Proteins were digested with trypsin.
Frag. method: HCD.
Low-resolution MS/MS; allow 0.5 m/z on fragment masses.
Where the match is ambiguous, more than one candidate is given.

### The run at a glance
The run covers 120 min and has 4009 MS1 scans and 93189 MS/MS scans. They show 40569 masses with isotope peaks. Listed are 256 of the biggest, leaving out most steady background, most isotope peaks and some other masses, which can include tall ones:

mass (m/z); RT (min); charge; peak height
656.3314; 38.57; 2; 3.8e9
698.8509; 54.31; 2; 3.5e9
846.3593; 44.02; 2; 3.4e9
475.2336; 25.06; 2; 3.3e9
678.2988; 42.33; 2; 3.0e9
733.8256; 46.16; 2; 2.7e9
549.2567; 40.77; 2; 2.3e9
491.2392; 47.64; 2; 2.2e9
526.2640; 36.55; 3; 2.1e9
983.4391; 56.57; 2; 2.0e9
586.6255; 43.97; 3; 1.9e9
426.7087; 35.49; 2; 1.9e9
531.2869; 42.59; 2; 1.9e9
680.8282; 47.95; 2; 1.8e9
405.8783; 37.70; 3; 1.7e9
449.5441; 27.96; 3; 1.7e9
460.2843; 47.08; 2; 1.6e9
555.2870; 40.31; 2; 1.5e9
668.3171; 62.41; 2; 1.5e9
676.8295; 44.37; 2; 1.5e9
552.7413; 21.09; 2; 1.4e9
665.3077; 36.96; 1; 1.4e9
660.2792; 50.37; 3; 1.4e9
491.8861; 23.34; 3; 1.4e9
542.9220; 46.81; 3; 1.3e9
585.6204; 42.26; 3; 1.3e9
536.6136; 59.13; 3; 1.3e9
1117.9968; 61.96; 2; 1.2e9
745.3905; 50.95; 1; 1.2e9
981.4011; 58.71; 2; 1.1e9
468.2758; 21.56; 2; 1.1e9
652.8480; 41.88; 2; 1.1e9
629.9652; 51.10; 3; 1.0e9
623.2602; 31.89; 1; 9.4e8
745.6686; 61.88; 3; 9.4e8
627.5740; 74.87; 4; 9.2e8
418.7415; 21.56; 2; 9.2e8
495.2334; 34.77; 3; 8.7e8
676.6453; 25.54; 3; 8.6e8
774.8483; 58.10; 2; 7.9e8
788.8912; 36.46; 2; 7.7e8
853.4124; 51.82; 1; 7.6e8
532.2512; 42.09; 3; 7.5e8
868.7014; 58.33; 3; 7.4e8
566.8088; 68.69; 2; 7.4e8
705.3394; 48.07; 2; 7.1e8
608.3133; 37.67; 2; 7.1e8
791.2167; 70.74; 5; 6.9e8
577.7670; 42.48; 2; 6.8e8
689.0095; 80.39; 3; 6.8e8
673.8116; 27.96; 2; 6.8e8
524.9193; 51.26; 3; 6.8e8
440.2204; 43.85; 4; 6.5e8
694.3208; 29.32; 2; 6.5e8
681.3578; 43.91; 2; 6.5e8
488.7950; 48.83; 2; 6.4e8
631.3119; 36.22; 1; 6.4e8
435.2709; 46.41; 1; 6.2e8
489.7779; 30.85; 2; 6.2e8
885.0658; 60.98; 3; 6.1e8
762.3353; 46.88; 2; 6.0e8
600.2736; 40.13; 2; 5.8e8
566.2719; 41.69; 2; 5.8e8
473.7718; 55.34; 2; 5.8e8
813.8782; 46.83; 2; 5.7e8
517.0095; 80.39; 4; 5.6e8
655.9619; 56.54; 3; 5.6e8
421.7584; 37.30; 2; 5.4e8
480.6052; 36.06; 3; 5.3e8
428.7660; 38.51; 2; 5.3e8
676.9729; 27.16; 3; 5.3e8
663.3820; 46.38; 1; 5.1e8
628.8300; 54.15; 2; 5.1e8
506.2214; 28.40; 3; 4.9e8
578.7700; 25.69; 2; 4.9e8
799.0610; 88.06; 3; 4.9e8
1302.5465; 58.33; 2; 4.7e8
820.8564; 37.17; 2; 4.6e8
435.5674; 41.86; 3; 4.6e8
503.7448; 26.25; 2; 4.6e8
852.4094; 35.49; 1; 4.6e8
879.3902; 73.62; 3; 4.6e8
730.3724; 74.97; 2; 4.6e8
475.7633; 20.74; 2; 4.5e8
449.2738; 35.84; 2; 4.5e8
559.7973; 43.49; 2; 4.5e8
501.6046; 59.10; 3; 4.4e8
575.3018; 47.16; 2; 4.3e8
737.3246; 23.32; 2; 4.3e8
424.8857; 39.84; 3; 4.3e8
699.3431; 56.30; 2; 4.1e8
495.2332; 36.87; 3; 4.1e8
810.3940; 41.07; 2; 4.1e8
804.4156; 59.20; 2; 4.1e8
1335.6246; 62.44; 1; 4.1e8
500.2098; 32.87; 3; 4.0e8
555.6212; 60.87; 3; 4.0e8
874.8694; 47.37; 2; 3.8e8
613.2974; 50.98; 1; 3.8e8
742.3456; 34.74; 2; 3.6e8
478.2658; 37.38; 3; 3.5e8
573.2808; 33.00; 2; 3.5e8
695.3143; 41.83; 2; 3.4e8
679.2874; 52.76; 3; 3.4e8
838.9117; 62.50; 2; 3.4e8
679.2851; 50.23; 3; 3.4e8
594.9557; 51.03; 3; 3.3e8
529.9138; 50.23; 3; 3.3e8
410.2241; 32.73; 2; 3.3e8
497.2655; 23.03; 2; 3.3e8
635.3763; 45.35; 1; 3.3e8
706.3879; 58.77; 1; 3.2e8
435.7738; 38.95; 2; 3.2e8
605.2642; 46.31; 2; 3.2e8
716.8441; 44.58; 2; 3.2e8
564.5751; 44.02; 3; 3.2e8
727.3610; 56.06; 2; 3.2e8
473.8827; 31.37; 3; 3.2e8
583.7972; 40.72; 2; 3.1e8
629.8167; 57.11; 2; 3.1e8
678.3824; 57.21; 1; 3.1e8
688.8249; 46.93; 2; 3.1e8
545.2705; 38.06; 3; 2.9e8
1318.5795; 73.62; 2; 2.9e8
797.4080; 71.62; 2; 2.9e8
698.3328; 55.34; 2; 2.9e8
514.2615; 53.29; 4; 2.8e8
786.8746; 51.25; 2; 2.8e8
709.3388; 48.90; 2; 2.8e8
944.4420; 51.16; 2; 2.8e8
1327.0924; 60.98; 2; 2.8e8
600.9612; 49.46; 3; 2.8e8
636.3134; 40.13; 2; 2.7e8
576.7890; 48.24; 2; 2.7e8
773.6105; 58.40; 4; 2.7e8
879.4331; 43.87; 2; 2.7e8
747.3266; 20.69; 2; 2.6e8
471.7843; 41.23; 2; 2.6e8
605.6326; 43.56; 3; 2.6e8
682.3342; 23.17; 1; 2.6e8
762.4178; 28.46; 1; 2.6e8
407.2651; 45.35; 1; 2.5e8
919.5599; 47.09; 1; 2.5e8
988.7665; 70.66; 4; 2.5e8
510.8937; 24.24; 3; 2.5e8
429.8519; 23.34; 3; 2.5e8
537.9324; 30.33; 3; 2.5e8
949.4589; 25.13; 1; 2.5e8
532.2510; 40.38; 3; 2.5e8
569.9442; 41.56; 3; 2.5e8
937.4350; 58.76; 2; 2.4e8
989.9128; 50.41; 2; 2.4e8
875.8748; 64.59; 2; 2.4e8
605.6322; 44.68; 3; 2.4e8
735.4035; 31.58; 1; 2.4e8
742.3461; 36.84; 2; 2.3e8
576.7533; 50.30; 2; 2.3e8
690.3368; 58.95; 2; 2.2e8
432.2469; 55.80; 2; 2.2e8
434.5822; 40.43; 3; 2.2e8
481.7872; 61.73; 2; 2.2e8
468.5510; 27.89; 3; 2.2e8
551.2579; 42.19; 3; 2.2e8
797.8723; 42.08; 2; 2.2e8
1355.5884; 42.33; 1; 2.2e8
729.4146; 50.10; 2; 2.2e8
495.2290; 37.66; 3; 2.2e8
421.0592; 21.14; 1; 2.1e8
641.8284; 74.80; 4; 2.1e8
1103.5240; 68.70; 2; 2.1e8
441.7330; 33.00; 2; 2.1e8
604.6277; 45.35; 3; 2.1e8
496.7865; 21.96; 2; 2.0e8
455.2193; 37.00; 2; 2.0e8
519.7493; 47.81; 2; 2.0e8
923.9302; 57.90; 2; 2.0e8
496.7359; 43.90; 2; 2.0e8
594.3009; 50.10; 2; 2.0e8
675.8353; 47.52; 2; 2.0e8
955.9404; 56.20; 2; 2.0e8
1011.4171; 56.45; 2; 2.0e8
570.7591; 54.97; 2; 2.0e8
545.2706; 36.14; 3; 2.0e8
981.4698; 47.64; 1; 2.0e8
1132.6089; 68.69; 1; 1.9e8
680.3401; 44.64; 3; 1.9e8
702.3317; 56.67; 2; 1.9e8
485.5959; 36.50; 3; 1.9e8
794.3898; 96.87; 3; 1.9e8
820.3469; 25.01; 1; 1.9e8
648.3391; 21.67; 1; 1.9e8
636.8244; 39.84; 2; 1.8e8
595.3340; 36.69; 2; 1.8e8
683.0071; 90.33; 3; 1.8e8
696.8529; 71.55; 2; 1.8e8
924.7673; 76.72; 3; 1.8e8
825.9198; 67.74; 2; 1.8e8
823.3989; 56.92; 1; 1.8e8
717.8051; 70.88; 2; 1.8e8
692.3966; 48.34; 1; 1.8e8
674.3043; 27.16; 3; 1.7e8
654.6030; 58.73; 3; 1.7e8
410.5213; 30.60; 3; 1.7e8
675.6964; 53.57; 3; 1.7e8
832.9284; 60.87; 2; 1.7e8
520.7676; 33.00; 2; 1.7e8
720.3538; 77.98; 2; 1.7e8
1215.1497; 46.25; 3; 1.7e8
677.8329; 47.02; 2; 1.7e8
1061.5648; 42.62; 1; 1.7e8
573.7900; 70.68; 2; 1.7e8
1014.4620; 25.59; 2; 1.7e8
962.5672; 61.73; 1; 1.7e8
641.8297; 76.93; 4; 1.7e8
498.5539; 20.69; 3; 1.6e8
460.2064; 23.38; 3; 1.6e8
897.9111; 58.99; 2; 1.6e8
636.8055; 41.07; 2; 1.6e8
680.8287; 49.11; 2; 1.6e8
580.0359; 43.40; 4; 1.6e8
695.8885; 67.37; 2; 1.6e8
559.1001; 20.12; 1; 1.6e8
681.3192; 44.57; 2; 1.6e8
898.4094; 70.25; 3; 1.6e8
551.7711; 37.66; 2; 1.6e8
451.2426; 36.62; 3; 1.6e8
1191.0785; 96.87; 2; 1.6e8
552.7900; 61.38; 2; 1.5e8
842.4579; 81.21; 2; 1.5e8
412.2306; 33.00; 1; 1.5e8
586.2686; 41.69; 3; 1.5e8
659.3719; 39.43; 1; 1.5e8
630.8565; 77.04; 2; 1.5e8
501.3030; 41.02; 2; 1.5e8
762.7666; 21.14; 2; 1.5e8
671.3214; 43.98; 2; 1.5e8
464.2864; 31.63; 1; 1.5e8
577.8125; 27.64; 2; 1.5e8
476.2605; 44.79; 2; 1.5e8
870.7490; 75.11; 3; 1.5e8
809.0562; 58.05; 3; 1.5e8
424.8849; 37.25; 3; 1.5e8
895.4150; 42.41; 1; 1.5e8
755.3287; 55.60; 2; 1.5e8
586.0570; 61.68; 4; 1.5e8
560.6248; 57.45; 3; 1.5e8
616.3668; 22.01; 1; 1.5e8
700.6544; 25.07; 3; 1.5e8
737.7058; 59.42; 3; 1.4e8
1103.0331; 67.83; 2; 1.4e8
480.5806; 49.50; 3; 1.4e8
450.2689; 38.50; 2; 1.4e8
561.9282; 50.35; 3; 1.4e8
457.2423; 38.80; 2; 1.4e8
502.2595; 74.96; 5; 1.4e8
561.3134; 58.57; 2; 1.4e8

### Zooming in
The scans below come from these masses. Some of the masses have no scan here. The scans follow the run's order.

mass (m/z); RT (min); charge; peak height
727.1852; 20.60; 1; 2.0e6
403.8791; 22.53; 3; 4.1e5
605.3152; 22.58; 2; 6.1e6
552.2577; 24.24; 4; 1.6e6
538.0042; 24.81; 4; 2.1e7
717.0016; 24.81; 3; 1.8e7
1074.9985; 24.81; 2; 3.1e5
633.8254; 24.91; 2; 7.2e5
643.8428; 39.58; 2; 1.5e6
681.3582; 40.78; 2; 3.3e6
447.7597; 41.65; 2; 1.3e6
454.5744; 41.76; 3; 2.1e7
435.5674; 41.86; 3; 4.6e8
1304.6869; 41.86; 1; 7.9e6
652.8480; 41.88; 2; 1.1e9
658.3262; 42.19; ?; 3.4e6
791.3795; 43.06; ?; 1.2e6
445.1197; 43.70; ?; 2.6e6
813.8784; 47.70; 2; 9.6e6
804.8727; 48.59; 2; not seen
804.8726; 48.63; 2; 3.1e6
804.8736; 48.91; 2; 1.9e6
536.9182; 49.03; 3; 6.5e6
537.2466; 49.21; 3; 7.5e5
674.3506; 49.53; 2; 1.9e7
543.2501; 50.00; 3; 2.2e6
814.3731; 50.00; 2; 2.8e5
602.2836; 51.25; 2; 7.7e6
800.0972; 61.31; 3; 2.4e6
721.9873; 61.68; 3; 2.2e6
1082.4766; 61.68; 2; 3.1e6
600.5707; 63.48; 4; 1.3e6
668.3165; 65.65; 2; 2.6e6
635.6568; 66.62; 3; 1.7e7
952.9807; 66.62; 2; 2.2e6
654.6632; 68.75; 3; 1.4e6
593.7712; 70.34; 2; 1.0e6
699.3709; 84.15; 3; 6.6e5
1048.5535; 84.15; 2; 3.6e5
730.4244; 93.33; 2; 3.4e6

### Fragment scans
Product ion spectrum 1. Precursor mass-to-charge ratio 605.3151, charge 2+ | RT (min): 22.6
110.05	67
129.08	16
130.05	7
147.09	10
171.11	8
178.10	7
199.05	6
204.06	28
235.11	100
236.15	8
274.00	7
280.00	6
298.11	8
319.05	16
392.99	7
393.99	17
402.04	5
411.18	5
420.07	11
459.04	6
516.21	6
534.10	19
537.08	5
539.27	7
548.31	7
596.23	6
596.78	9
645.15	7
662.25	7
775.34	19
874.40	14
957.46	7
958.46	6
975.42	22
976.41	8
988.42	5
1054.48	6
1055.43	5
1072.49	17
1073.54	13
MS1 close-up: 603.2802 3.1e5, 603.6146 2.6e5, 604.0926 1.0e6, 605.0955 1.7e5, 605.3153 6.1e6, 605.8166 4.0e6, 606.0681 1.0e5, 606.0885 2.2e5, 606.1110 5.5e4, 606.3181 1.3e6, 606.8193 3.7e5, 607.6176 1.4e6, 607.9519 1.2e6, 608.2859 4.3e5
Suggested sequence: HPTVLQNTDGK (confident)
Fragment matches: [(147.09, "y1"), (204.06, "y2"), (319.05, "y3"), (420.07, "y4"), (534.10, "y5"), (662.25, "y6"), (775.34, "y7"), (874.40, "y8"), (975.42, "y9"), (1072.49, "y10"), (235.11, "b2"), (548.31, "b5"), (129.08, "y1-H2O"), (402.04, "y4-H2O"), (516.21, "y5-H2O"), (645.15, "y6-NH3"), (957.46, "y9-H2O"), (1054.48, "y10-H2O"), (988.42, "b9-H2O"), (596.23, "precursor-H2O 2+"), (976.41, "y9 M+1"), (1073.54, "y10 M+1")]

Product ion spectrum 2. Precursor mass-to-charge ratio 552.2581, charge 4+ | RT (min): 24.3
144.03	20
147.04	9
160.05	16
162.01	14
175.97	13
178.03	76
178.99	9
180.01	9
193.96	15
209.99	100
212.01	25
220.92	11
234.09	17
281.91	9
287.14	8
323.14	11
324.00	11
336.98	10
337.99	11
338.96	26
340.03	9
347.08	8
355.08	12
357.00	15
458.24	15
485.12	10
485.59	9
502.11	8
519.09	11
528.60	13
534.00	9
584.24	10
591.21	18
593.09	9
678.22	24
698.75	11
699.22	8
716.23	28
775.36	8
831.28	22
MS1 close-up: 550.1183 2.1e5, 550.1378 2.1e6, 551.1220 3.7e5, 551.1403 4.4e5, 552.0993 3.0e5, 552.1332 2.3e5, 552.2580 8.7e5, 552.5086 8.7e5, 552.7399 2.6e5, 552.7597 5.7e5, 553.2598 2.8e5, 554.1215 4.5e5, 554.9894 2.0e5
Suggested sequence: (+57.02)-KTSQLTDHSEETNSDELSK (leaning)
Fragment matches: [(147.04, "y1"), (234.09, "y2"), (347.08, "y3"), (591.21, "y5"), (678.22, "y6"), (287.14, "b2"), (144.03, "b2 2+"), (502.11, "b4"), (716.23, "b6"), (831.28, "b7"), (698.75, "b12-H2O 2+"), (485.12, "b4-NH3 or b8 2+")]

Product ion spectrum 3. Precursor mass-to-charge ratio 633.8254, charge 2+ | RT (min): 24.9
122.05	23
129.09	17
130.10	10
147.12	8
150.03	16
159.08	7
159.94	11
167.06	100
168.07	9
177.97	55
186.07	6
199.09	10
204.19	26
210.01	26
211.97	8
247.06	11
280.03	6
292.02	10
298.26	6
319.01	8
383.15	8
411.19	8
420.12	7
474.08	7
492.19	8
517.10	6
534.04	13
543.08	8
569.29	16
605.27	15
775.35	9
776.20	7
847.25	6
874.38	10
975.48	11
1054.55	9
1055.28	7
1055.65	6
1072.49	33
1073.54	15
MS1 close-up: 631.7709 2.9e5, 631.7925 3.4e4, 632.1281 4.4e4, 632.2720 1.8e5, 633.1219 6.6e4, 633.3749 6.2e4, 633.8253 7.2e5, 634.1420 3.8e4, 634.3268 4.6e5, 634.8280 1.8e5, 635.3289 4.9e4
Suggested sequence: (+57.02)-HPTVLQNTDGK (tentative); else H(+57.02)PTVLQNTDGK (tentative)
Fragment matches under the best match: [(147.12, "y1"), (204.19, "y2"), (319.01, "y3"), (420.12, "y4"), (534.04, "y5"), (775.35, "y7"), (874.38, "y8"), (975.48, "y9"), (1072.49, "y10"), (292.02, "b2"), (492.19, "b4"), (605.27, "b5"), (847.25, "b7"), (129.09, "y1-H2O"), (186.07, "y2-H2O"), (517.10, "y5-NH3"), (1054.55, "y10-H2O"), (474.08, "b4-H2O"), (167.06, "a1"), (1073.54, "y10 M+1")]

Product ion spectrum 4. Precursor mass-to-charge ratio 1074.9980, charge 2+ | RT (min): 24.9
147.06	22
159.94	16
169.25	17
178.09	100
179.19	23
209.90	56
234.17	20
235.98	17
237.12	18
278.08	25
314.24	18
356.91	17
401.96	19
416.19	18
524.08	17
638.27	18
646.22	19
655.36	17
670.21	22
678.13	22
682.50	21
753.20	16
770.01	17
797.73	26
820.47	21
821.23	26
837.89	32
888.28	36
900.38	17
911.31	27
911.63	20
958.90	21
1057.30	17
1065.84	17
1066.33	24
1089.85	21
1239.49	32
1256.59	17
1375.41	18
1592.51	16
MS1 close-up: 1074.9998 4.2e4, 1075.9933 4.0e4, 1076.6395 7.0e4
Suggested sequence: KTSQLTDHSEETNSDELSK (fairly confident)
Fragment matches: [(147.06, "y1"), (234.17, "y2"), (678.13, "y6"), (1375.41, "y12"), (911.31, "b8"), (1256.59, "b11"), (1239.49, "b11-NH3"), (1065.84, "precursor-H2O 2+")]

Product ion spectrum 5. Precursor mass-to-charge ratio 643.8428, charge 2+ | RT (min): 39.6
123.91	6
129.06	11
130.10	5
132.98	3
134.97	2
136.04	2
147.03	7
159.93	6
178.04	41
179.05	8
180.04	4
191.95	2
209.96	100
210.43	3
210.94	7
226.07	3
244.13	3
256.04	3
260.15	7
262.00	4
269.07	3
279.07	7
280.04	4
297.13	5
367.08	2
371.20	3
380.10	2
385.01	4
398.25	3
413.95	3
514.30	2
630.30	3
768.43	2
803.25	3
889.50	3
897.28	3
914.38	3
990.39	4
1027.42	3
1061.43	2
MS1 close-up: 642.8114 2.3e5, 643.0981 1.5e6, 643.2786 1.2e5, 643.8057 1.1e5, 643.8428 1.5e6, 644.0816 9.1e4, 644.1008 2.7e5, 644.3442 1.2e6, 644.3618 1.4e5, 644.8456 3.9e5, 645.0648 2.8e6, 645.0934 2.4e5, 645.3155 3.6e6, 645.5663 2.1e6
Suggested sequence: D(-18.01)KATC(+57.02)VEQILK (fairly confident)
Fragment matches: [(147.03, "y1"), (260.15, "y2"), (630.30, "y5"), (889.50, "y7"), (990.39, "y8"), (1061.43, "y9"), (226.07, "b2"), (297.13, "b3"), (398.25, "b4"), (914.38, "b8"), (1027.42, "b9"), (129.06, "y1-H2O"), (279.07, "b3-H2O"), (380.10, "b4-H2O"), (768.43, "b7-H2O"), (897.28, "b8-NH3"), (269.07, "a3")]

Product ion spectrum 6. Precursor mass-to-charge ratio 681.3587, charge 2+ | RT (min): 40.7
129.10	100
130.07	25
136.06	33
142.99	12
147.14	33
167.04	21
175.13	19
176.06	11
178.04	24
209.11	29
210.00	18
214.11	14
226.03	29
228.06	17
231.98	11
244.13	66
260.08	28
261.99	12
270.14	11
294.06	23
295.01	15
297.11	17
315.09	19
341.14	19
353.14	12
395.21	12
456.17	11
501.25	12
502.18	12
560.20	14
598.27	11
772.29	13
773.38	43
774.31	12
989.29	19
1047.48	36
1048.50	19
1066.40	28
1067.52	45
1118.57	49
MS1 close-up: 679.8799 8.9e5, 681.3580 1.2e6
Relative to scan 5, the neutral mass is about 75.03 Da heavier. Shared peaks include scan 5's y1 and y2. Moved by the same mass: scan 5's b8 to 989.29.
Suggested sequence: DKATC(+57.02)VE(+57.02)QILK (leaning)
Fragment matches: [(147.14, "y1"), (260.08, "y2"), (501.25, "y4"), (1047.48, "y8"), (1118.57, "y9"), (244.13, "b2"), (315.09, "b3"), (989.29, "b8"), (129.10, "y1-H2O"), (226.03, "b2-H2O"), (297.11, "b3-H2O"), (1048.50, "y8 M+1")]

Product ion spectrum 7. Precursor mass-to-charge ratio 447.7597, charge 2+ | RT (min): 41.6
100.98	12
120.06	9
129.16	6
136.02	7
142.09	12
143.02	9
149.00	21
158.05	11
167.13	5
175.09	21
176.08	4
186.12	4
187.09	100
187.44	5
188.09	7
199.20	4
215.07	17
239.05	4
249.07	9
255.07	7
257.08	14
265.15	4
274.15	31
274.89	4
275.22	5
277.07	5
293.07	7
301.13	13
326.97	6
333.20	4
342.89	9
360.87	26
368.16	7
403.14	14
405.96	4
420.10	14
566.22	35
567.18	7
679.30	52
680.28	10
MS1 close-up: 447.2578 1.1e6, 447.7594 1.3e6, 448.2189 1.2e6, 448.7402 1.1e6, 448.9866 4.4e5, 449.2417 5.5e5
Suggested sequence: TLIYEVR via the M+1 peak (confident)
Fragment matches: [(175.09, "y1"), (274.15, "y2"), (403.14, "y3"), (566.22, "y4"), (679.30, "y5"), (215.07, "b2"), (158.05, "y1-NH3"), (257.08, "y2-NH3"), (187.09, "a2"), (136.02, "Imm-Y"), (567.18, "y4 M+1"), (680.28, "y5 M+1")]

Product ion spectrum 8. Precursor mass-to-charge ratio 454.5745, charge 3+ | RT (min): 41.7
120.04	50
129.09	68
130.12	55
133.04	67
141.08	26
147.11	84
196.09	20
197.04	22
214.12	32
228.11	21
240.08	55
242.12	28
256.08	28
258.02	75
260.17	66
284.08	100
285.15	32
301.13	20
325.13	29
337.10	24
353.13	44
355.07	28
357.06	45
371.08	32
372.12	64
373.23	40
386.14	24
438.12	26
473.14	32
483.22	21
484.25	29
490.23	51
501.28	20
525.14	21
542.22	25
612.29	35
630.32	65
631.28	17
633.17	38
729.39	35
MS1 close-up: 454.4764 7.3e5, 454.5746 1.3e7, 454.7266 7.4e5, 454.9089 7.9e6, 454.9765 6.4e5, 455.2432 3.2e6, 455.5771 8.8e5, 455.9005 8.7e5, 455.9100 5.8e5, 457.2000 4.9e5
Relative to scan 5, this peptide measures about 75.03 Da heavier. The peaks in common include scan 5's y1, y2 and y5. Moved by the same mass: scan 5's b2 to 301.13, b3 to 372.12, b4 to 473.14.
Suggested sequence: (+57.02)-DKATC(+57.02)VEQILK (tentative); else D(+57.02)KATC(+57.02)VEQILK (doubtful); else DK(+57.02)ATC(+57.02)VEQILK (doubtful)
Fragment matches under the best match: [(147.11, "y1"), (260.17, "y2"), (373.23, "y3"), (501.28, "y4"), (630.32, "y5"), (729.39, "y6"), (301.13, "b2"), (372.12, "b3"), (473.14, "b4"), (633.17, "b5"), (129.09, "y1-H2O"), (242.12, "y2-H2O"), (483.22, "y4-H2O"), (484.25, "y4-NH3"), (284.08, "b2-NH3"), (355.07, "b3-NH3"), (631.28, "y5 M+1")]

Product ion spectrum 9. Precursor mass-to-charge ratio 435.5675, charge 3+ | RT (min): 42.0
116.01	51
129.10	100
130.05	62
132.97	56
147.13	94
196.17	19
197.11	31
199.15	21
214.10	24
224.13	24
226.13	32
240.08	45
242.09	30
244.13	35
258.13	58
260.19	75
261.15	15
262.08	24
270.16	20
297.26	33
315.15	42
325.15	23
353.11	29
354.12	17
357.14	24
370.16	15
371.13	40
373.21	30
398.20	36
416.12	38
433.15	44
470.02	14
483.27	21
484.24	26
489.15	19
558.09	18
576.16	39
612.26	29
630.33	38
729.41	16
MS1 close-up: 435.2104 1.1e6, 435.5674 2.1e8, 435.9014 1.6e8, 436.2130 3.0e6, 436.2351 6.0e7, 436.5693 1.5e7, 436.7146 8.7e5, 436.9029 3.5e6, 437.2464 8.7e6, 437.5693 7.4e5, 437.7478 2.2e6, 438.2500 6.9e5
Compared with scan 5, the neutral mass is about 18.01 Da heavier. Shared peaks include that scan's y1, y2 and y5. Moved by the same mass: scan 5's b2 to 244.13, b3 to 315.15, b4 to 416.12.
Suggested sequence: DKATC(+57.02)VEQILK (confident)
Fragment matches: [(147.13, "y1"), (260.19, "y2"), (373.21, "y3"), (630.33, "y5"), (729.41, "y6"), (244.13, "b2"), (315.15, "b3"), (416.12, "b4"), (576.16, "b5"), (129.10, "y1-H2O"), (483.27, "y4-H2O"), (484.24, "y4-NH3"), (226.13, "b2-H2O"), (398.20, "b4-H2O")]

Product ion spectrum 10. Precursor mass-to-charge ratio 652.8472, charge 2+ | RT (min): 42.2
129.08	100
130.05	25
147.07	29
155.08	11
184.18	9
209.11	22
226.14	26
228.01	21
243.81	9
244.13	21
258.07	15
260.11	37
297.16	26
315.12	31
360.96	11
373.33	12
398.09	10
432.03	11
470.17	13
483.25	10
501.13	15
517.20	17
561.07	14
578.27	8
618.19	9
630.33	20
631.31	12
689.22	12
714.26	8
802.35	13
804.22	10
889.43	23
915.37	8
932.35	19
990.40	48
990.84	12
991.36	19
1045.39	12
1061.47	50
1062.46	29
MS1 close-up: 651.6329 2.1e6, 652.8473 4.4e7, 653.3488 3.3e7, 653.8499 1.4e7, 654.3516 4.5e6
Same neutral mass as scan 9, in a different charge state and at about the same time. Shared peaks include scan 9's b2, b3, y1, y2, y3 and y5.
Suggested sequence: DKATC(+57.02)VEQILK (confident)
Fragment matches: [(147.07, "y1"), (260.11, "y2"), (373.33, "y3"), (630.33, "y5"), (889.43, "y7"), (990.40, "y8"), (1061.47, "y9"), (244.13, "b2"), (315.12, "b3"), (804.22, "b7"), (932.35, "b8"), (1045.39, "b9"), (129.08, "y1-H2O"), (483.25, "y4-H2O"), (226.14, "b2-H2O"), (297.16, "b3-H2O"), (398.09, "b4-H2O"), (915.37, "b8-NH3"), (1062.46, "y9 M+1")]

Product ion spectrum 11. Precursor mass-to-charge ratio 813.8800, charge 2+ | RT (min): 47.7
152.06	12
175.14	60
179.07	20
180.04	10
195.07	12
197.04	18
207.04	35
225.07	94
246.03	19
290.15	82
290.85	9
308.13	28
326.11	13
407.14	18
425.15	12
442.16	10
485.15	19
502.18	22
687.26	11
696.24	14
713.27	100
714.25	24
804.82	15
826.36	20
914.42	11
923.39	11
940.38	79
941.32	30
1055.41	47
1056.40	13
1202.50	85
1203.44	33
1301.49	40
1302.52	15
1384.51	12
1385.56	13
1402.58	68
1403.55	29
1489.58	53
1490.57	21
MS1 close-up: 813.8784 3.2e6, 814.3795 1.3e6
Suggested sequence: HSTVFDNLPNPDDR (confident)
Fragment matches: [(175.14, "y1"), (290.15, "y2"), (502.18, "y4"), (713.27, "y6"), (826.36, "y7"), (940.38, "y8"), (1055.41, "y9"), (1202.50, "y10"), (1301.49, "y11"), (1402.58, "y12"), (1489.58, "y13"), (225.07, "b2"), (326.11, "b3"), (425.15, "b4"), (687.26, "b6"), (914.42, "b8"), (485.15, "y4-NH3"), (696.24, "y6-NH3"), (923.39, "y8-NH3"), (1384.51, "y12-H2O"), (1385.56, "y12-NH3"), (207.04, "b2-H2O"), (308.13, "b3-H2O"), (407.14, "b4-H2O"), (197.04, "a2"), (804.82, "precursor-H2O 2+"), (714.25, "y6 M+1"), (941.32, "y8 M+1"), (1056.40, "y9 M+1"), (1203.44, "y10 M+1"), (1302.52, "y11 M+1"), (1403.55, "y12 M+1"), (1490.57, "y13 M+1")]

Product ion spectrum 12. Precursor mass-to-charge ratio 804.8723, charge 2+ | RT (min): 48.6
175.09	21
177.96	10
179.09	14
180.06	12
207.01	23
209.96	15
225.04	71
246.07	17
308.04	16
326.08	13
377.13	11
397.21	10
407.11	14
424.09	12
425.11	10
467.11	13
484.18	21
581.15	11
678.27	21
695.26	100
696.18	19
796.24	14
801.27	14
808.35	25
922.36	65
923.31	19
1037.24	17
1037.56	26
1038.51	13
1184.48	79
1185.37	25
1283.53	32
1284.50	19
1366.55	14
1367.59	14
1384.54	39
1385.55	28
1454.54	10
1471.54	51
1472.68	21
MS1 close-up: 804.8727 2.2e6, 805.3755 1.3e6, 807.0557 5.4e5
Suggested sequence: HSTVFDNLPNPD(-18.01)DR (tentative); else HSTVFDNLPNPDD(-18.01)R (tentative)
Fragment matches under the best match: [(175.09, "y1"), (484.18, "y4"), (695.26, "y6"), (808.35, "y7"), (922.36, "y8"), (1037.56, "y9"), (1184.48, "y10"), (1283.53, "y11"), (1384.54, "y12"), (1471.54, "y13"), (225.04, "b2"), (326.08, "b3"), (801.27, "b7"), (467.11, "y4-NH3"), (581.15, "y5-NH3"), (678.27, "y6-NH3"), (1366.55, "y12-H2O"), (1367.59, "y12-NH3"), (1454.54, "y13-NH3"), (207.01, "b2-H2O"), (308.04, "b3-H2O"), (407.11, "b4-H2O"), (397.21, "a4"), (696.18, "y6 M+1"), (923.31, "y8 M+1"), (1038.51, "y9 M+1"), (1185.37, "y10 M+1"), (1284.50, "y11 M+1"), (1385.55, "y12 M+1"), (1472.68, "y13 M+1")]

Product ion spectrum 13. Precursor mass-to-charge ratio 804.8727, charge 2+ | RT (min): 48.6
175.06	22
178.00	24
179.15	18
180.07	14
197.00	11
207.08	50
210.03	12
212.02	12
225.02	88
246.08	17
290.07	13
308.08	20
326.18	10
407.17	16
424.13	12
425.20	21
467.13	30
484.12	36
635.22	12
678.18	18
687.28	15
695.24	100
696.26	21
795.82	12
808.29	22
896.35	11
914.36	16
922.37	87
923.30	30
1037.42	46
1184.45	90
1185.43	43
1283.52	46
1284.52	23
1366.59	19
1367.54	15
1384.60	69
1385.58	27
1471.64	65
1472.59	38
Compared with scan 11, the neutral mass is about 18.01 Da lighter. Shared peaks include scan 11's b2, b3, b4, b6, b8, y1 and y2. Moved by the same mass: scan 11's y4 to 484.12, y6 to 695.24, y7 to 808.29, y8 to 922.37, y9 to 1037.42.
Suggested sequence: HSTVFDNLPNPD(-18.01)DR (fairly confident)
Fragment matches: [(175.06, "y1"), (290.07, "y2"), (484.12, "y4"), (695.24, "y6"), (808.29, "y7"), (922.37, "y8"), (1037.42, "y9"), (1184.45, "y10"), (1283.52, "y11"), (1384.60, "y12"), (1471.64, "y13"), (225.02, "b2"), (326.18, "b3"), (425.20, "b4"), (687.28, "b6"), (914.36, "b8"), (467.13, "y4-NH3"), (678.18, "y6-NH3"), (1366.59, "y12-H2O"), (207.08, "b2-H2O"), (308.08, "b3-H2O"), (407.17, "b4-H2O"), (896.35, "b8-H2O"), (197.00, "a2"), (795.82, "precursor-H2O 2+"), (696.26, "y6 M+1"), (923.30, "y8 M+1"), (1185.43, "y10 M+1"), (1284.52, "y11 M+1"), (1385.58, "y12 M+1"), (1472.59, "y13 M+1")]

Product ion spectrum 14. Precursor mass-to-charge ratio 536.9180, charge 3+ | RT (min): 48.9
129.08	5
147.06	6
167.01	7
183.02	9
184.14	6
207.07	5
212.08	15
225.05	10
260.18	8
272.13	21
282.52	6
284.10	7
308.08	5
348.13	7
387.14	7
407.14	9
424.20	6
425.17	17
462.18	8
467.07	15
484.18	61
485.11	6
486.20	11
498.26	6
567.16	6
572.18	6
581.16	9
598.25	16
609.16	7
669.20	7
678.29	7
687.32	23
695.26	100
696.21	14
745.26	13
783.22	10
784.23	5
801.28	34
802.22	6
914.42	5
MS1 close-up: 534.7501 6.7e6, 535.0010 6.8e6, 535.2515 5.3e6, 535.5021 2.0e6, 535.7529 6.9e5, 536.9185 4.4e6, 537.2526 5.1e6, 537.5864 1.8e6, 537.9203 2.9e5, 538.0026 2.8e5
The same neutral mass as scan 13, in a different charge state and at about the same time. A modification may sit on another residue here, which would move the fragments between the two sites. Shared peaks include that scan's b2, b4, b6, b8, y4 and y6.
Suggested sequence: HSTVFDNLPNPDD(-18.01)R (leaning); else HSTVFDNLPNPD(-18.01)DR (doubtful)
Fragment matches under the best match: [(272.13, "y2"), (387.14, "y3"), (484.18, "y4"), (598.25, "y5"), (695.26, "y6"), (348.13, "y6 2+"), (462.18, "y8 2+"), (225.05, "b2"), (425.17, "b4"), (572.18, "b5"), (687.32, "b6"), (801.28, "b7"), (914.42, "b8"), (467.07, "y4-NH3"), (581.16, "y5-NH3"), (678.29, "y6-NH3"), (207.07, "b2-H2O"), (308.08, "b3-H2O"), (407.14, "b4-H2O"), (783.22, "b7-H2O"), (485.11, "y4 M+1"), (696.21, "y6 M+1"), (784.23, "b7-H2O M+1"), (802.22, "b7 M+1")]

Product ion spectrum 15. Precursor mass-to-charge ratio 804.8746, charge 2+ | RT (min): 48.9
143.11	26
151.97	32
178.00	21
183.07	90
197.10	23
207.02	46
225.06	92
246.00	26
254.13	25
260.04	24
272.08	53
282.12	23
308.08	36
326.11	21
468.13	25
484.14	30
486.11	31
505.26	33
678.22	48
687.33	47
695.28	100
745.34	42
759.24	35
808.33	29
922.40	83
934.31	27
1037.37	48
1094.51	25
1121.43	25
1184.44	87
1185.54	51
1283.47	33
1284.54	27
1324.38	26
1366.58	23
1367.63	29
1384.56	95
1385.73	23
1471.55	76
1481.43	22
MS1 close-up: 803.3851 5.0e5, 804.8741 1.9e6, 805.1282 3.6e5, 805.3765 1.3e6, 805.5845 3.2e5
Same precursor as scan 13 and at about the same time. A modification may sit on another residue here, which would move the fragments between the two sites. The peaks in common include scan 13's y6, y7, y8, y9, y10, y11, y12 and y13.
Suggested sequence: HSTVFDNLPNPDD(-18.01)R (fairly confident)
Fragment matches: [(272.08, "y2"), (484.14, "y4"), (695.28, "y6"), (808.33, "y7"), (922.40, "y8"), (1037.37, "y9"), (1184.44, "y10"), (1283.47, "y11"), (1384.56, "y12"), (1471.55, "y13"), (225.06, "b2"), (326.11, "b3"), (687.33, "b6"), (254.13, "y2-H2O"), (678.22, "y6-NH3"), (1366.58, "y12-H2O"), (1367.63, "y12-NH3"), (207.02, "b2-H2O"), (308.08, "b3-H2O"), (197.10, "a2"), (1185.54, "y10 M+1"), (1284.54, "y11 M+1"), (1385.73, "y12 M+1")]

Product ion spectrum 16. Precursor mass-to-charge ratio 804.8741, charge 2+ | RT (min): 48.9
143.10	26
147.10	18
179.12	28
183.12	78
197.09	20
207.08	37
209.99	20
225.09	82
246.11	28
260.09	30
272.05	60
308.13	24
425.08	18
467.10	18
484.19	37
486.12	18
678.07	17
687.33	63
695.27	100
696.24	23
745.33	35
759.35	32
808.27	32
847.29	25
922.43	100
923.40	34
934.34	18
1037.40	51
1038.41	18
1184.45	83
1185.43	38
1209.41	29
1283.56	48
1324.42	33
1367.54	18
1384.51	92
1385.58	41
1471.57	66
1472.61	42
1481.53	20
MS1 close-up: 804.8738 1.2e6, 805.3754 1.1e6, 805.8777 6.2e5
Same precursor as scan 15 and at about the same time. Shared peaks include scan 15's y6, y7, y8, y9, y10, y11, y12 and y13.
Suggested sequence: HSTVFDNLPNPDD(-18.01)R (fairly confident)
Fragment matches: [(272.05, "y2"), (484.19, "y4"), (695.27, "y6"), (808.27, "y7"), (922.43, "y8"), (1037.40, "y9"), (1184.45, "y10"), (1283.56, "y11"), (1384.51, "y12"), (1471.57, "y13"), (225.09, "b2"), (425.08, "b4"), (687.33, "b6"), (467.10, "y4-NH3"), (1367.54, "y12-NH3"), (207.08, "b2-H2O"), (308.13, "b3-H2O"), (197.09, "a2"), (696.24, "y6 M+1"), (923.40, "y8 M+1"), (1038.41, "y9 M+1"), (1185.43, "y10 M+1"), (1385.58, "y12 M+1"), (1472.61, "y13 M+1")]

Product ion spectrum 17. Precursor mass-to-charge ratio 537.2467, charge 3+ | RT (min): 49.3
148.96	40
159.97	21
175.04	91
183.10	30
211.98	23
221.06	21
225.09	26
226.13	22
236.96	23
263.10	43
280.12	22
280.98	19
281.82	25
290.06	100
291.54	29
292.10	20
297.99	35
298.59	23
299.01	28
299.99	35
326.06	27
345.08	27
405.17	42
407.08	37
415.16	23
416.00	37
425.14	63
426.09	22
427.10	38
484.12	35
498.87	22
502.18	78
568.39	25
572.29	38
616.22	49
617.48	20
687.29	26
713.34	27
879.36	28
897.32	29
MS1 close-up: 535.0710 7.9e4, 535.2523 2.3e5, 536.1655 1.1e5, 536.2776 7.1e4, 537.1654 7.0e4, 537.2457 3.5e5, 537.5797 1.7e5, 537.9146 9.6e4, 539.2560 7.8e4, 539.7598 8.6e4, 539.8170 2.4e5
Suggested sequence: none found

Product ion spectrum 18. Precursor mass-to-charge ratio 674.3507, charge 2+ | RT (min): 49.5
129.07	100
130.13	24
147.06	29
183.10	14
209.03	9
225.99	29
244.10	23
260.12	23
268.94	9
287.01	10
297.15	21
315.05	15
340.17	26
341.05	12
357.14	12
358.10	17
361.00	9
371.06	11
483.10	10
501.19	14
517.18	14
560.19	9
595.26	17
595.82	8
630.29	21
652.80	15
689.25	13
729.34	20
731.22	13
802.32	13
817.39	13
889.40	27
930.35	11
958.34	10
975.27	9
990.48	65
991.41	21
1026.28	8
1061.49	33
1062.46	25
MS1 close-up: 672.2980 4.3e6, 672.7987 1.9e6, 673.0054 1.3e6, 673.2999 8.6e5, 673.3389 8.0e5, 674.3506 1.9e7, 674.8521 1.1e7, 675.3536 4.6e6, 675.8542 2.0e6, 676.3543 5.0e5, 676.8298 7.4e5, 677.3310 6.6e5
Relative to scan 9, the neutral mass is about 43.01 Da heavier. The peaks in common include scan 9's y1, y2, y5 and y6. Moved by the same mass: scan 9's b2 to 287.01, b3 to 358.10.
Suggested sequence: (+43.01)-DKATC(+57.02)VEQILK (fairly confident)
Fragment matches: [(147.06, "y1"), (260.12, "y2"), (501.19, "y4"), (630.29, "y5"), (729.34, "y6"), (889.40, "y7"), (990.48, "y8"), (1061.49, "y9"), (595.26, "y10 2+"), (287.01, "b2"), (358.10, "b3"), (975.27, "b8"), (129.07, "y1-H2O"), (340.17, "b3-H2O"), (958.34, "b8-NH3"), (991.41, "y8 M+1"), (1062.46, "y9 M+1")]

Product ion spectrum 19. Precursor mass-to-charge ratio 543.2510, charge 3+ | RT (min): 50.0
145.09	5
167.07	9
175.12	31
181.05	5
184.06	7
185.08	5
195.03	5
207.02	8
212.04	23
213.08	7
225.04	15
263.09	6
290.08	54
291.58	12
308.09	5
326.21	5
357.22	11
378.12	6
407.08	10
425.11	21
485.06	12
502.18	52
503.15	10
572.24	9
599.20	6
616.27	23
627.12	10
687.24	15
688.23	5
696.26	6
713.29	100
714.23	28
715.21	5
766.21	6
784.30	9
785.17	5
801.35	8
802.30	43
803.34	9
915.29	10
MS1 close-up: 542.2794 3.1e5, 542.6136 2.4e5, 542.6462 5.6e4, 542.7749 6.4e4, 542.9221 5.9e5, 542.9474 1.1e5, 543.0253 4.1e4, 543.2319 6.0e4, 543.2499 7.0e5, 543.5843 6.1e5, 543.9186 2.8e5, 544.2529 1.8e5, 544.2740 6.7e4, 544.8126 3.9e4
Compared with scan 11, this peptide measures about 0.99 Da heavier. Shared peaks include scan 11's b2, b3, b4, b6, y1, y2, y4 and y6.
Suggested sequence: HSTVFDN(+0.98)LPNPDDR (confident)
Fragment matches: [(175.12, "y1"), (290.08, "y2"), (502.18, "y4"), (616.27, "y5"), (713.29, "y6"), (357.22, "y6 2+"), (225.04, "b2"), (326.21, "b3"), (425.11, "b4"), (572.24, "b5"), (687.24, "b6"), (802.30, "b7"), (915.29, "b8"), (485.06, "y4-NH3"), (599.20, "y5-NH3"), (696.26, "y6-NH3"), (207.02, "b2-H2O"), (308.09, "b3-H2O"), (407.08, "b4-H2O"), (784.30, "b7-H2O"), (503.15, "y4 M+1"), (688.23, "b6 M+1"), (714.23, "y6 M+1"), (785.17, "b7-H2O M+1"), (803.34, "b7 M+1")]

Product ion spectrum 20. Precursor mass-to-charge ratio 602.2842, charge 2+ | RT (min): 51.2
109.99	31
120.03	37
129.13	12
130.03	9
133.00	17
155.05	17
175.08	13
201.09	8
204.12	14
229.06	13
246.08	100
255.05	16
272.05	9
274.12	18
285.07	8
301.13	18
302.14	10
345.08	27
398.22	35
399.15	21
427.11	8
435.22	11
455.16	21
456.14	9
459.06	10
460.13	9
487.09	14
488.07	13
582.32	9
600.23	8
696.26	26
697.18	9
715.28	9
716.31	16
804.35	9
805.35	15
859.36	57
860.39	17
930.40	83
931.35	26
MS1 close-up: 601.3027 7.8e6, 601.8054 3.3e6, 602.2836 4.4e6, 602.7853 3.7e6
Suggested sequence: C(+57.02)LAYNFYPR (confident)
Fragment matches: [(175.08, "y1"), (272.05, "y2"), (435.22, "y3"), (582.32, "y4"), (696.26, "y5"), (859.36, "y6"), (930.40, "y7"), (274.12, "b2"), (345.08, "b3"), (133.00, "a1"), (246.08, "a2"), (120.03, "Imm-F"), (697.18, "y5 M+1"), (860.39, "y6 M+1"), (931.35, "y7 M+1")]

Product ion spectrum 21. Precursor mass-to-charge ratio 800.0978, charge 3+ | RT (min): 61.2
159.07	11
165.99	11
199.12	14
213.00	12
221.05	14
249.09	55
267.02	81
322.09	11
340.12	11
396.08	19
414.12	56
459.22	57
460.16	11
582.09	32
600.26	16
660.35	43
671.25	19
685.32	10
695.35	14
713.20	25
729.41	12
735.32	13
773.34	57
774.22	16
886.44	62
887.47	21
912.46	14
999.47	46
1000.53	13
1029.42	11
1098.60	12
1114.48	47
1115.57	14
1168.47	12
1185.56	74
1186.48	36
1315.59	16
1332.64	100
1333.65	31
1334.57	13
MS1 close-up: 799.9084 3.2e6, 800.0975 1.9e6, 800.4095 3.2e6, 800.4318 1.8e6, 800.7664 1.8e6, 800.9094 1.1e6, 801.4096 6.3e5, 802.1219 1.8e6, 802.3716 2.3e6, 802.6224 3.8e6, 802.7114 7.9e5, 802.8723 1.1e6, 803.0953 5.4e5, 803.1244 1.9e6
Suggested sequence: LLNNKYPDAVATWLKPDPSQK (fairly confident)
Fragment matches: [(459.22, "y4"), (671.25, "y6"), (912.46, "y8"), (1098.60, "y9"), (685.32, "y12 2+"), (729.41, "b6-NH3"), (199.12, "a2"), (600.26, "y10 2+ or b11 2+"), (735.32, "b13-NH3 2+ or b13-H2O 2+"), (1029.42, "b9 or y18 2+"), (159.07, "Imm-W"), (460.16, "y4 M+1")]

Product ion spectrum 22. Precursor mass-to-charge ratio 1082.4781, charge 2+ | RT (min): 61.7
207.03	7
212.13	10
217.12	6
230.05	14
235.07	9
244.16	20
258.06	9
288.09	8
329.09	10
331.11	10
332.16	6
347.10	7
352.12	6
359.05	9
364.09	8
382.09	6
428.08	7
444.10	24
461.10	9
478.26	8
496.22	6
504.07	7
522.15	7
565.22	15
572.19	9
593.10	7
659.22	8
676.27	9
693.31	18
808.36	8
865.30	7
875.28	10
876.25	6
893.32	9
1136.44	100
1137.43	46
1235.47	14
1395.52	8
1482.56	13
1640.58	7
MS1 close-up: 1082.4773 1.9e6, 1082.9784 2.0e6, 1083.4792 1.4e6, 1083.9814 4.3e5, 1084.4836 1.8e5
Suggested sequence: AASFFSASC(+57.02)VPC(+57.02)ADQSSFPK (confident)
Fragment matches: [(244.16, "y2"), (478.26, "y4"), (565.22, "y5"), (693.31, "y6"), (808.36, "y7"), (1136.44, "y10"), (1235.47, "y11"), (1395.52, "y12"), (1482.56, "y13"), (1640.58, "y15"), (230.05, "b3"), (461.10, "y4-NH3"), (676.27, "y6-NH3"), (212.13, "b3-H2O"), (359.05, "b4-H2O"), (593.10, "b6-H2O"), (496.22, "a5"), (1137.43, "y10 M+1")]

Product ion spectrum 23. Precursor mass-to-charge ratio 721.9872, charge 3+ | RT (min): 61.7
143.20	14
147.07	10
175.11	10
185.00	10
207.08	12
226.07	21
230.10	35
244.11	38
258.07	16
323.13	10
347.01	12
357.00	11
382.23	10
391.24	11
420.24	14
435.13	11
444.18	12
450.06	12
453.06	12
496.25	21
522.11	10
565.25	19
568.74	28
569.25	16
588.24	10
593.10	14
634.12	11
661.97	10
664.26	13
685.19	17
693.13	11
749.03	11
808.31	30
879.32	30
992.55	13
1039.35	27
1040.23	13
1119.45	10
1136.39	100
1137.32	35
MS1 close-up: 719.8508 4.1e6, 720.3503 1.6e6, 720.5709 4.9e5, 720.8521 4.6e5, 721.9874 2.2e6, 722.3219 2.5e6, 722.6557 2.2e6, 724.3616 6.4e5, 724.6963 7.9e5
The same neutral mass as scan 22, at another charge and at about the same time. The peaks in common include scan 22's b3, y2, y5, y7 and y10.
Suggested sequence: AASFFSASC(+57.02)VPC(+57.02)ADQSSFPK (confident)
Fragment matches: [(147.07, "y1"), (244.11, "y2"), (391.24, "y3"), (565.25, "y5"), (808.31, "y7"), (879.32, "y8"), (1039.35, "y9"), (1136.39, "y10"), (568.74, "y10 2+"), (230.10, "b3"), (226.07, "y2-H2O"), (1119.45, "y10-NH3"), (664.26, "b7-H2O"), (1040.23, "y9 M+1"), (1137.32, "y10 M+1")]

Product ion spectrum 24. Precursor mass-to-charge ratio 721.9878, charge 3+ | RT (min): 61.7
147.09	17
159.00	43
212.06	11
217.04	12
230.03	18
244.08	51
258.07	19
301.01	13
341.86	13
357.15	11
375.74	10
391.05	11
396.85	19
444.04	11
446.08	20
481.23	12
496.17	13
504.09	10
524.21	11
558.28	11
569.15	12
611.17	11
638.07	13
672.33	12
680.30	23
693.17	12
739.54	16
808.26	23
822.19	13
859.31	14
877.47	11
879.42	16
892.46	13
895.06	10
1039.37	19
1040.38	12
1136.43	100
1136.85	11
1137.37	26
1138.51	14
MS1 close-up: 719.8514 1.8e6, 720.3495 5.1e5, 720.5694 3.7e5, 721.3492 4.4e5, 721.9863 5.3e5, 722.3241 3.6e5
The same neutral mass as scan 22, in a different charge state and at about the same time. Shared peaks include that scan's b3, y2, y6, y7 and y10.
Suggested sequence: AASFFSASC(+57.02)VPC(+57.02)ADQSSFPK (confident)
Fragment matches: [(147.09, "y1"), (244.08, "y2"), (391.05, "y3"), (693.17, "y6"), (808.26, "y7"), (879.42, "y8"), (1039.37, "y9"), (1136.43, "y10"), (569.15, "y10 2+"), (230.03, "b3"), (524.21, "b5"), (611.17, "b6"), (212.06, "b3-H2O"), (496.17, "a5"), (1040.38, "y9 M+1")]

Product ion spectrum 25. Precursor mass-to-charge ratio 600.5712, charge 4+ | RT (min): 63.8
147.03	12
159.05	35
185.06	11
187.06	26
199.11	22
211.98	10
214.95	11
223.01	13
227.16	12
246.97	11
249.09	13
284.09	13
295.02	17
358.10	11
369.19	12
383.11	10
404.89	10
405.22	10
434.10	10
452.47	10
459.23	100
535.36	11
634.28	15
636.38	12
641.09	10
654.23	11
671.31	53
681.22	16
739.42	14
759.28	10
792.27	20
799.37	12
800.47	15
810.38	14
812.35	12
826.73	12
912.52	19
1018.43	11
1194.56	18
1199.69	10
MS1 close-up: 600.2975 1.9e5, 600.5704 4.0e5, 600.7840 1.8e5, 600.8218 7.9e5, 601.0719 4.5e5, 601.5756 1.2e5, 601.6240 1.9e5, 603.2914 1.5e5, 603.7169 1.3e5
Suggested sequence: LLNN(+0.98)KYPDAVATWLKPDPSQK (tentative); else LLN(+0.98)NKYPDAVATWLKPDPSQK (tentative)
Fragment matches under the best match: [(147.03, "y1"), (459.23, "y4"), (671.31, "y6"), (799.37, "y7"), (912.52, "y8"), (1199.69, "y10"), (826.73, "y15 2+"), (227.16, "b2"), (654.23, "y6-NH3"), (199.11, "a2"), (159.05, "Imm-W")]

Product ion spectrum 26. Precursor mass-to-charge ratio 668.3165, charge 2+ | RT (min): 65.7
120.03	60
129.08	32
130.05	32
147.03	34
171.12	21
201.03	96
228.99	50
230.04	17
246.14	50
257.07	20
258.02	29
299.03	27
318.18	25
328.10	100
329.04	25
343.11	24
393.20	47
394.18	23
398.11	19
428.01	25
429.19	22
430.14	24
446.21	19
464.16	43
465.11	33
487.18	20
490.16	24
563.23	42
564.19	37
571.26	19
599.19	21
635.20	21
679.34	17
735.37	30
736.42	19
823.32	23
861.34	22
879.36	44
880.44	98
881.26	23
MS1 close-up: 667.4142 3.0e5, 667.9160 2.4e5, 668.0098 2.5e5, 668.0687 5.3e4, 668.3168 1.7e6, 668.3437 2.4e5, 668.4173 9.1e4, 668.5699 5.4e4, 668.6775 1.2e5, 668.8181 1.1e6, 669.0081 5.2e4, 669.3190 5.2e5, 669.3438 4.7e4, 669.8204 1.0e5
Suggested sequence: no peptide assigned

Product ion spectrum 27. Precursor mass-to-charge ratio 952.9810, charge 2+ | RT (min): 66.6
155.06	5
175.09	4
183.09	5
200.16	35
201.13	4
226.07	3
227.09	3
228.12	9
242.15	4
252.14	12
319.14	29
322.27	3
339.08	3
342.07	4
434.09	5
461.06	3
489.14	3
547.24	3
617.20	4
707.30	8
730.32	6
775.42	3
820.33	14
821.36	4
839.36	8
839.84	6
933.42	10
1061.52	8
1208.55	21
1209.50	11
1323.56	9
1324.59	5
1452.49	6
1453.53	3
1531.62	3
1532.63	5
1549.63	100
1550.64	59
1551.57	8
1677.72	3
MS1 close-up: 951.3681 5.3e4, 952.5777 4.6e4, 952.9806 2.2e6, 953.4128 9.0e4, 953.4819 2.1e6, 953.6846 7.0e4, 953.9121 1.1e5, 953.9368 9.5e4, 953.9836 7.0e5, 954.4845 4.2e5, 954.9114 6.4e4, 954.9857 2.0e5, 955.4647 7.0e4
Suggested sequence: NLKPEDFQLLC(+57.02)LDGSR (confident)
Fragment matches: [(175.09, "y1"), (319.14, "y3"), (434.09, "y4"), (547.24, "y5"), (707.30, "y6"), (820.33, "y7"), (933.42, "y8"), (1061.52, "y9"), (1208.55, "y10"), (1323.56, "y11"), (1452.49, "y12"), (1549.63, "y13"), (775.42, "y13 2+"), (1677.72, "y14"), (839.36, "y14 2+"), (228.12, "b2"), (1531.62, "y13-H2O"), (1532.63, "y13-NH3"), (339.08, "b3-NH3"), (200.16, "a2"), (821.36, "y7 M+1"), (1209.50, "y10 M+1"), (1324.59, "y11 M+1"), (1453.53, "y12 M+1"), (1550.64, "y13 M+1")]

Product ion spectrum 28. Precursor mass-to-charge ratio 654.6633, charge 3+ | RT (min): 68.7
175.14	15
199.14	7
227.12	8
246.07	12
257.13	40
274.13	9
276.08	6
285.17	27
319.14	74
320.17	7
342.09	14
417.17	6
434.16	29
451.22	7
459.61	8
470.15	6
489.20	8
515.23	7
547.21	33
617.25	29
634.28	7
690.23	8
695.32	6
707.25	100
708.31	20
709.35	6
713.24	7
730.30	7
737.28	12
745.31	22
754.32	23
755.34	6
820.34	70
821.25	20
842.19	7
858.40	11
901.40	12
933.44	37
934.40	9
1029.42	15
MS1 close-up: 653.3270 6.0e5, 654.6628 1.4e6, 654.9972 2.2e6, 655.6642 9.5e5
Against scan 27, this peptide measures about 57.02 Da heavier. The peaks in common include that scan's y1, y3, y4, y5, y6, y7 and y8. Moved by the same mass: that scan's b2 to 285.17.
Suggested sequence: (+57.02)-NLKPEDFQLLC(+57.02)LDGSR (tentative); else NLKPE(+57.02)DFQLLC(+57.02)LDGSR (doubtful)
Fragment matches under the best match: [(175.14, "y1"), (319.14, "y3"), (434.16, "y4"), (547.21, "y5"), (274.13, "y5 2+"), (707.25, "y6"), (820.34, "y7"), (933.44, "y8"), (285.17, "b2"), (754.32, "b6"), (901.40, "b7"), (451.22, "b7 2+"), (1029.42, "b8"), (515.23, "b8 2+"), (417.17, "y4-NH3"), (690.23, "y6-NH3"), (737.28, "b6-NH3"), (257.13, "a2"), (755.34, "b6 M+1"), (821.25, "y7 M+1"), (934.40, "y8 M+1")]

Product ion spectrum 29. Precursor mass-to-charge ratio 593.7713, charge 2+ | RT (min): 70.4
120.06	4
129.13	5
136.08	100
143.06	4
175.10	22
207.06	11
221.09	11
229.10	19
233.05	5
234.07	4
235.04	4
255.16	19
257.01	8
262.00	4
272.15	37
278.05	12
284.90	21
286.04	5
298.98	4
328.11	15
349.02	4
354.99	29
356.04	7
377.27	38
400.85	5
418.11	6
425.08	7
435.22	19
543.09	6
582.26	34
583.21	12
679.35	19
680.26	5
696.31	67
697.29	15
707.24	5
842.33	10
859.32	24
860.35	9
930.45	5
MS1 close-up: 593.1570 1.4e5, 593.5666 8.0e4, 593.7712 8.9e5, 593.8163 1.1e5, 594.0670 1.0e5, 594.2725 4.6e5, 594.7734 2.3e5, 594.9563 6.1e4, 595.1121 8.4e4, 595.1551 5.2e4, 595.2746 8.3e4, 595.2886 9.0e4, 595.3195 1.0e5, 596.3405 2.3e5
Against scan 20, this peptide measures about 17.03 Da lighter. The peaks in common include scan 20's y1, y2, y3, y4, y5, y6 and y7. Moved by the same mass: scan 20's b2 to 257.01, b3 to 328.11.
Suggested sequence: C(+39.99)LAYNFYPR (leaning)
Fragment matches: [(175.10, "y1"), (272.15, "y2"), (435.22, "y3"), (582.26, "y4"), (696.31, "y5"), (859.32, "y6"), (930.45, "y7"), (257.01, "b2"), (328.11, "b3"), (255.16, "y2-NH3"), (418.11, "y3-NH3"), (679.35, "y5-NH3"), (842.33, "y6-NH3"), (229.10, "a2"), (120.06, "Imm-F"), (136.08, "Imm-Y"), (583.21, "y4 M+1"), (680.26, "y5-NH3 M+1"), (697.29, "y5 M+1"), (860.35, "y6 M+1")]

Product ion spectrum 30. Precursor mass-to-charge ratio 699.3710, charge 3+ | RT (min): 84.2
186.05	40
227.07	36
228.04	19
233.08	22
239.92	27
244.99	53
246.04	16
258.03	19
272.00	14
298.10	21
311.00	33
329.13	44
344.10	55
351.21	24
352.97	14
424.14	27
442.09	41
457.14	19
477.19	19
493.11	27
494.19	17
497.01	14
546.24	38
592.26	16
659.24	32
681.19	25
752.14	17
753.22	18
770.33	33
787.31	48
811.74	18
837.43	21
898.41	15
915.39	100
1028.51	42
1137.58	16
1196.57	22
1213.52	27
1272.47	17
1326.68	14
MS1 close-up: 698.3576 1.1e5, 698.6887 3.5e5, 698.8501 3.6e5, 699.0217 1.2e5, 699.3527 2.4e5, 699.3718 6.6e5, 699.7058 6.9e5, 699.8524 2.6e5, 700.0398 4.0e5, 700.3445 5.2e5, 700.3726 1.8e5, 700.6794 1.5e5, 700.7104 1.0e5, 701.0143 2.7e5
Suggested sequence: EQALQEALGQLQQLELER (confident)
Fragment matches: [(546.24, "y4"), (659.24, "y5"), (787.31, "y6"), (915.39, "y7"), (1028.51, "y8"), (1213.52, "y10"), (1326.68, "y11"), (258.03, "b2"), (329.13, "b3"), (442.09, "b4"), (770.33, "b7"), (898.41, "y7-NH3"), (1196.57, "y10-NH3"), (239.92, "b2-H2O"), (311.00, "b3-H2O"), (424.14, "b4-H2O"), (681.19, "b6-H2O"), (753.22, "b7-NH3")]

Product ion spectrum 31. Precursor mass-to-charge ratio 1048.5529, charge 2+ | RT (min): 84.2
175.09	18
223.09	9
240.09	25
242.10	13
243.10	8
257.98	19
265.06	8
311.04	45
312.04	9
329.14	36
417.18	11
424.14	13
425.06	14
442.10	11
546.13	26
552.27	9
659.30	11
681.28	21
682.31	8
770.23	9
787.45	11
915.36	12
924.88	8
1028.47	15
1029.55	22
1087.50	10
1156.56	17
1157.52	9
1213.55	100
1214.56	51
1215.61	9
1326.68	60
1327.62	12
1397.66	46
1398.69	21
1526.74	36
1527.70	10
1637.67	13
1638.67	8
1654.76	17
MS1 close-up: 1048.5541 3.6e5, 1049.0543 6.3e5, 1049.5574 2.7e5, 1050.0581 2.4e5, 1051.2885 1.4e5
The same neutral mass as scan 30, in a different charge state and at about the same time. Shared peaks include scan 30's b7, y4, y5, y6, y7, y8, y10 and y11.
Suggested sequence: EQALQEALGQLQQLELER (confident)
Fragment matches: [(175.09, "y1"), (417.18, "y3"), (546.13, "y4"), (659.30, "y5"), (787.45, "y6"), (915.36, "y7"), (1028.47, "y8"), (1156.56, "y9"), (1213.55, "y10"), (1326.68, "y11"), (1397.66, "y12"), (1526.74, "y13"), (1654.76, "y14"), (257.98, "b2"), (329.14, "b3"), (442.10, "b4"), (770.23, "b7"), (1637.67, "y14-NH3"), (240.09, "b2-H2O"), (311.04, "b3-H2O"), (424.14, "b4-H2O"), (425.06, "b4-NH3"), (552.27, "b5-H2O"), (681.28, "b6-H2O"), (682.31, "b6-H2O M+1"), (1157.52, "y9 M+1"), (1214.56, "y10 M+1"), (1327.62, "y11 M+1"), (1398.69, "y12 M+1"), (1527.70, "y13 M+1"), (1638.67, "y14-NH3 M+1")]

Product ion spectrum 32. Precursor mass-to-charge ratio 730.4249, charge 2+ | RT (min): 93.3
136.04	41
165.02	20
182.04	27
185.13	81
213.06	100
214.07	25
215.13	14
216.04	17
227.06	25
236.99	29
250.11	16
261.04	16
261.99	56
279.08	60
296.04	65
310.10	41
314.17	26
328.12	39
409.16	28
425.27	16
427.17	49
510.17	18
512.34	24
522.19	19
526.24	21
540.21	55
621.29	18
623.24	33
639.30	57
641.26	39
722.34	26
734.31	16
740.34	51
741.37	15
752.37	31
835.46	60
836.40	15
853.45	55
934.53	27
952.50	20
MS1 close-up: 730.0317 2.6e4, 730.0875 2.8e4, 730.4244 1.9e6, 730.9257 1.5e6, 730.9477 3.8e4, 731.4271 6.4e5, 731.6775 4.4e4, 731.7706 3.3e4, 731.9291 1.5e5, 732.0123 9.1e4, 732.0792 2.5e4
Suggested sequence: VLTPETVLVLVNY (confident)
Fragment matches: [(182.04, "y1"), (296.04, "y2"), (213.06, "b2"), (314.17, "b3"), (540.21, "b5"), (641.26, "b6"), (740.34, "b7"), (853.45, "b8"), (952.50, "b9"), (165.02, "y1-NH3"), (522.19, "b5-H2O"), (623.24, "b6-H2O"), (722.34, "b7-H2O"), (835.46, "b8-H2O"), (934.53, "b9-H2O"), (185.13, "a2"), (136.04, "Imm-Y"), (741.37, "b7 M+1"), (836.40, "b8-H2O M+1")]

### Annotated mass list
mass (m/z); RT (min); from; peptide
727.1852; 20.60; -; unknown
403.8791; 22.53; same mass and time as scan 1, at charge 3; HPTVLQNTDGK
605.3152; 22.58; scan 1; HPTVLQNTDGK
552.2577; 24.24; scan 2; (+57.02)-KTSQLTDHSEETNSDELSK (uncertain)
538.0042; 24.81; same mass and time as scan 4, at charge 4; KTSQLTDHSEETNSDELSK
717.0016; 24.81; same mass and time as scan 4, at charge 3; KTSQLTDHSEETNSDELSK
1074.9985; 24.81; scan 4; KTSQLTDHSEETNSDELSK
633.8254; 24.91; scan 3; (+57.02)-HPTVLQNTDGK (site uncertain)
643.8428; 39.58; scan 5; D(-18.01)KATC(+57.02)VEQILK
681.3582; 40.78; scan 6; DKATC(+57.02)VE(+57.02)QILK (uncertain)
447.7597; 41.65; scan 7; TLIYEVR via the M+1 peak
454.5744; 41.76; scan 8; (+57.02)-DKATC(+57.02)VEQILK (uncertain)
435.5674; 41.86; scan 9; DKATC(+57.02)VEQILK
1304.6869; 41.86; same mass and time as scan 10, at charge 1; DKATC(+57.02)VEQILK
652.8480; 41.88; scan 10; DKATC(+57.02)VEQILK
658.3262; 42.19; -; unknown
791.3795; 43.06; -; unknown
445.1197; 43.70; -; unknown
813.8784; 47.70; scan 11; HSTVFDNLPNPDDR
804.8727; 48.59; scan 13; HSTVFDNLPNPD(-18.01)DR
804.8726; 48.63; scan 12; HSTVFDNLPNPD(-18.01)DR (site uncertain)
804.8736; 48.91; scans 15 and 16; HSTVFDNLPNPDD(-18.01)R
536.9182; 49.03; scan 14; HSTVFDNLPNPDD(-18.01)R (site uncertain)
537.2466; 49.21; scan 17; unknown
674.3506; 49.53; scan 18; (+43.01)-DKATC(+57.02)VEQILK
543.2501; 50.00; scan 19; HSTVFDN(+0.98)LPNPDDR
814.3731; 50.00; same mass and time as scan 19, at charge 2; HSTVFDN(+0.98)LPNPDDR
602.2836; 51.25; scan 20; C(+57.02)LAYNFYPR
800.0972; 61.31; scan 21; LLNNKYPDAVATWLKPDPSQK
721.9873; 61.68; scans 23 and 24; AASFFSASC(+57.02)VPC(+57.02)ADQSSFPK
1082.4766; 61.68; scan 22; AASFFSASC(+57.02)VPC(+57.02)ADQSSFPK
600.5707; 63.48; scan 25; LLNN(+0.98)KYPDAVATWLKPDPSQK (site uncertain)
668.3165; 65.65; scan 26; unknown
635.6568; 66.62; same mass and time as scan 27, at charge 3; NLKPEDFQLLC(+57.02)LDGSR
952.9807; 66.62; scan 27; NLKPEDFQLLC(+57.02)LDGSR
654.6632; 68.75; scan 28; (+57.02)-NLKPEDFQLLC(+57.02)LDGSR (uncertain)
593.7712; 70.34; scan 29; C(+39.99)LAYNFYPR (uncertain)
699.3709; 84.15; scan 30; EQALQEALGQLQQLELER
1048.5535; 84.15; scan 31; EQALQEALGQLQQLELER
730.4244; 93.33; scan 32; VLTPETVLVLVNY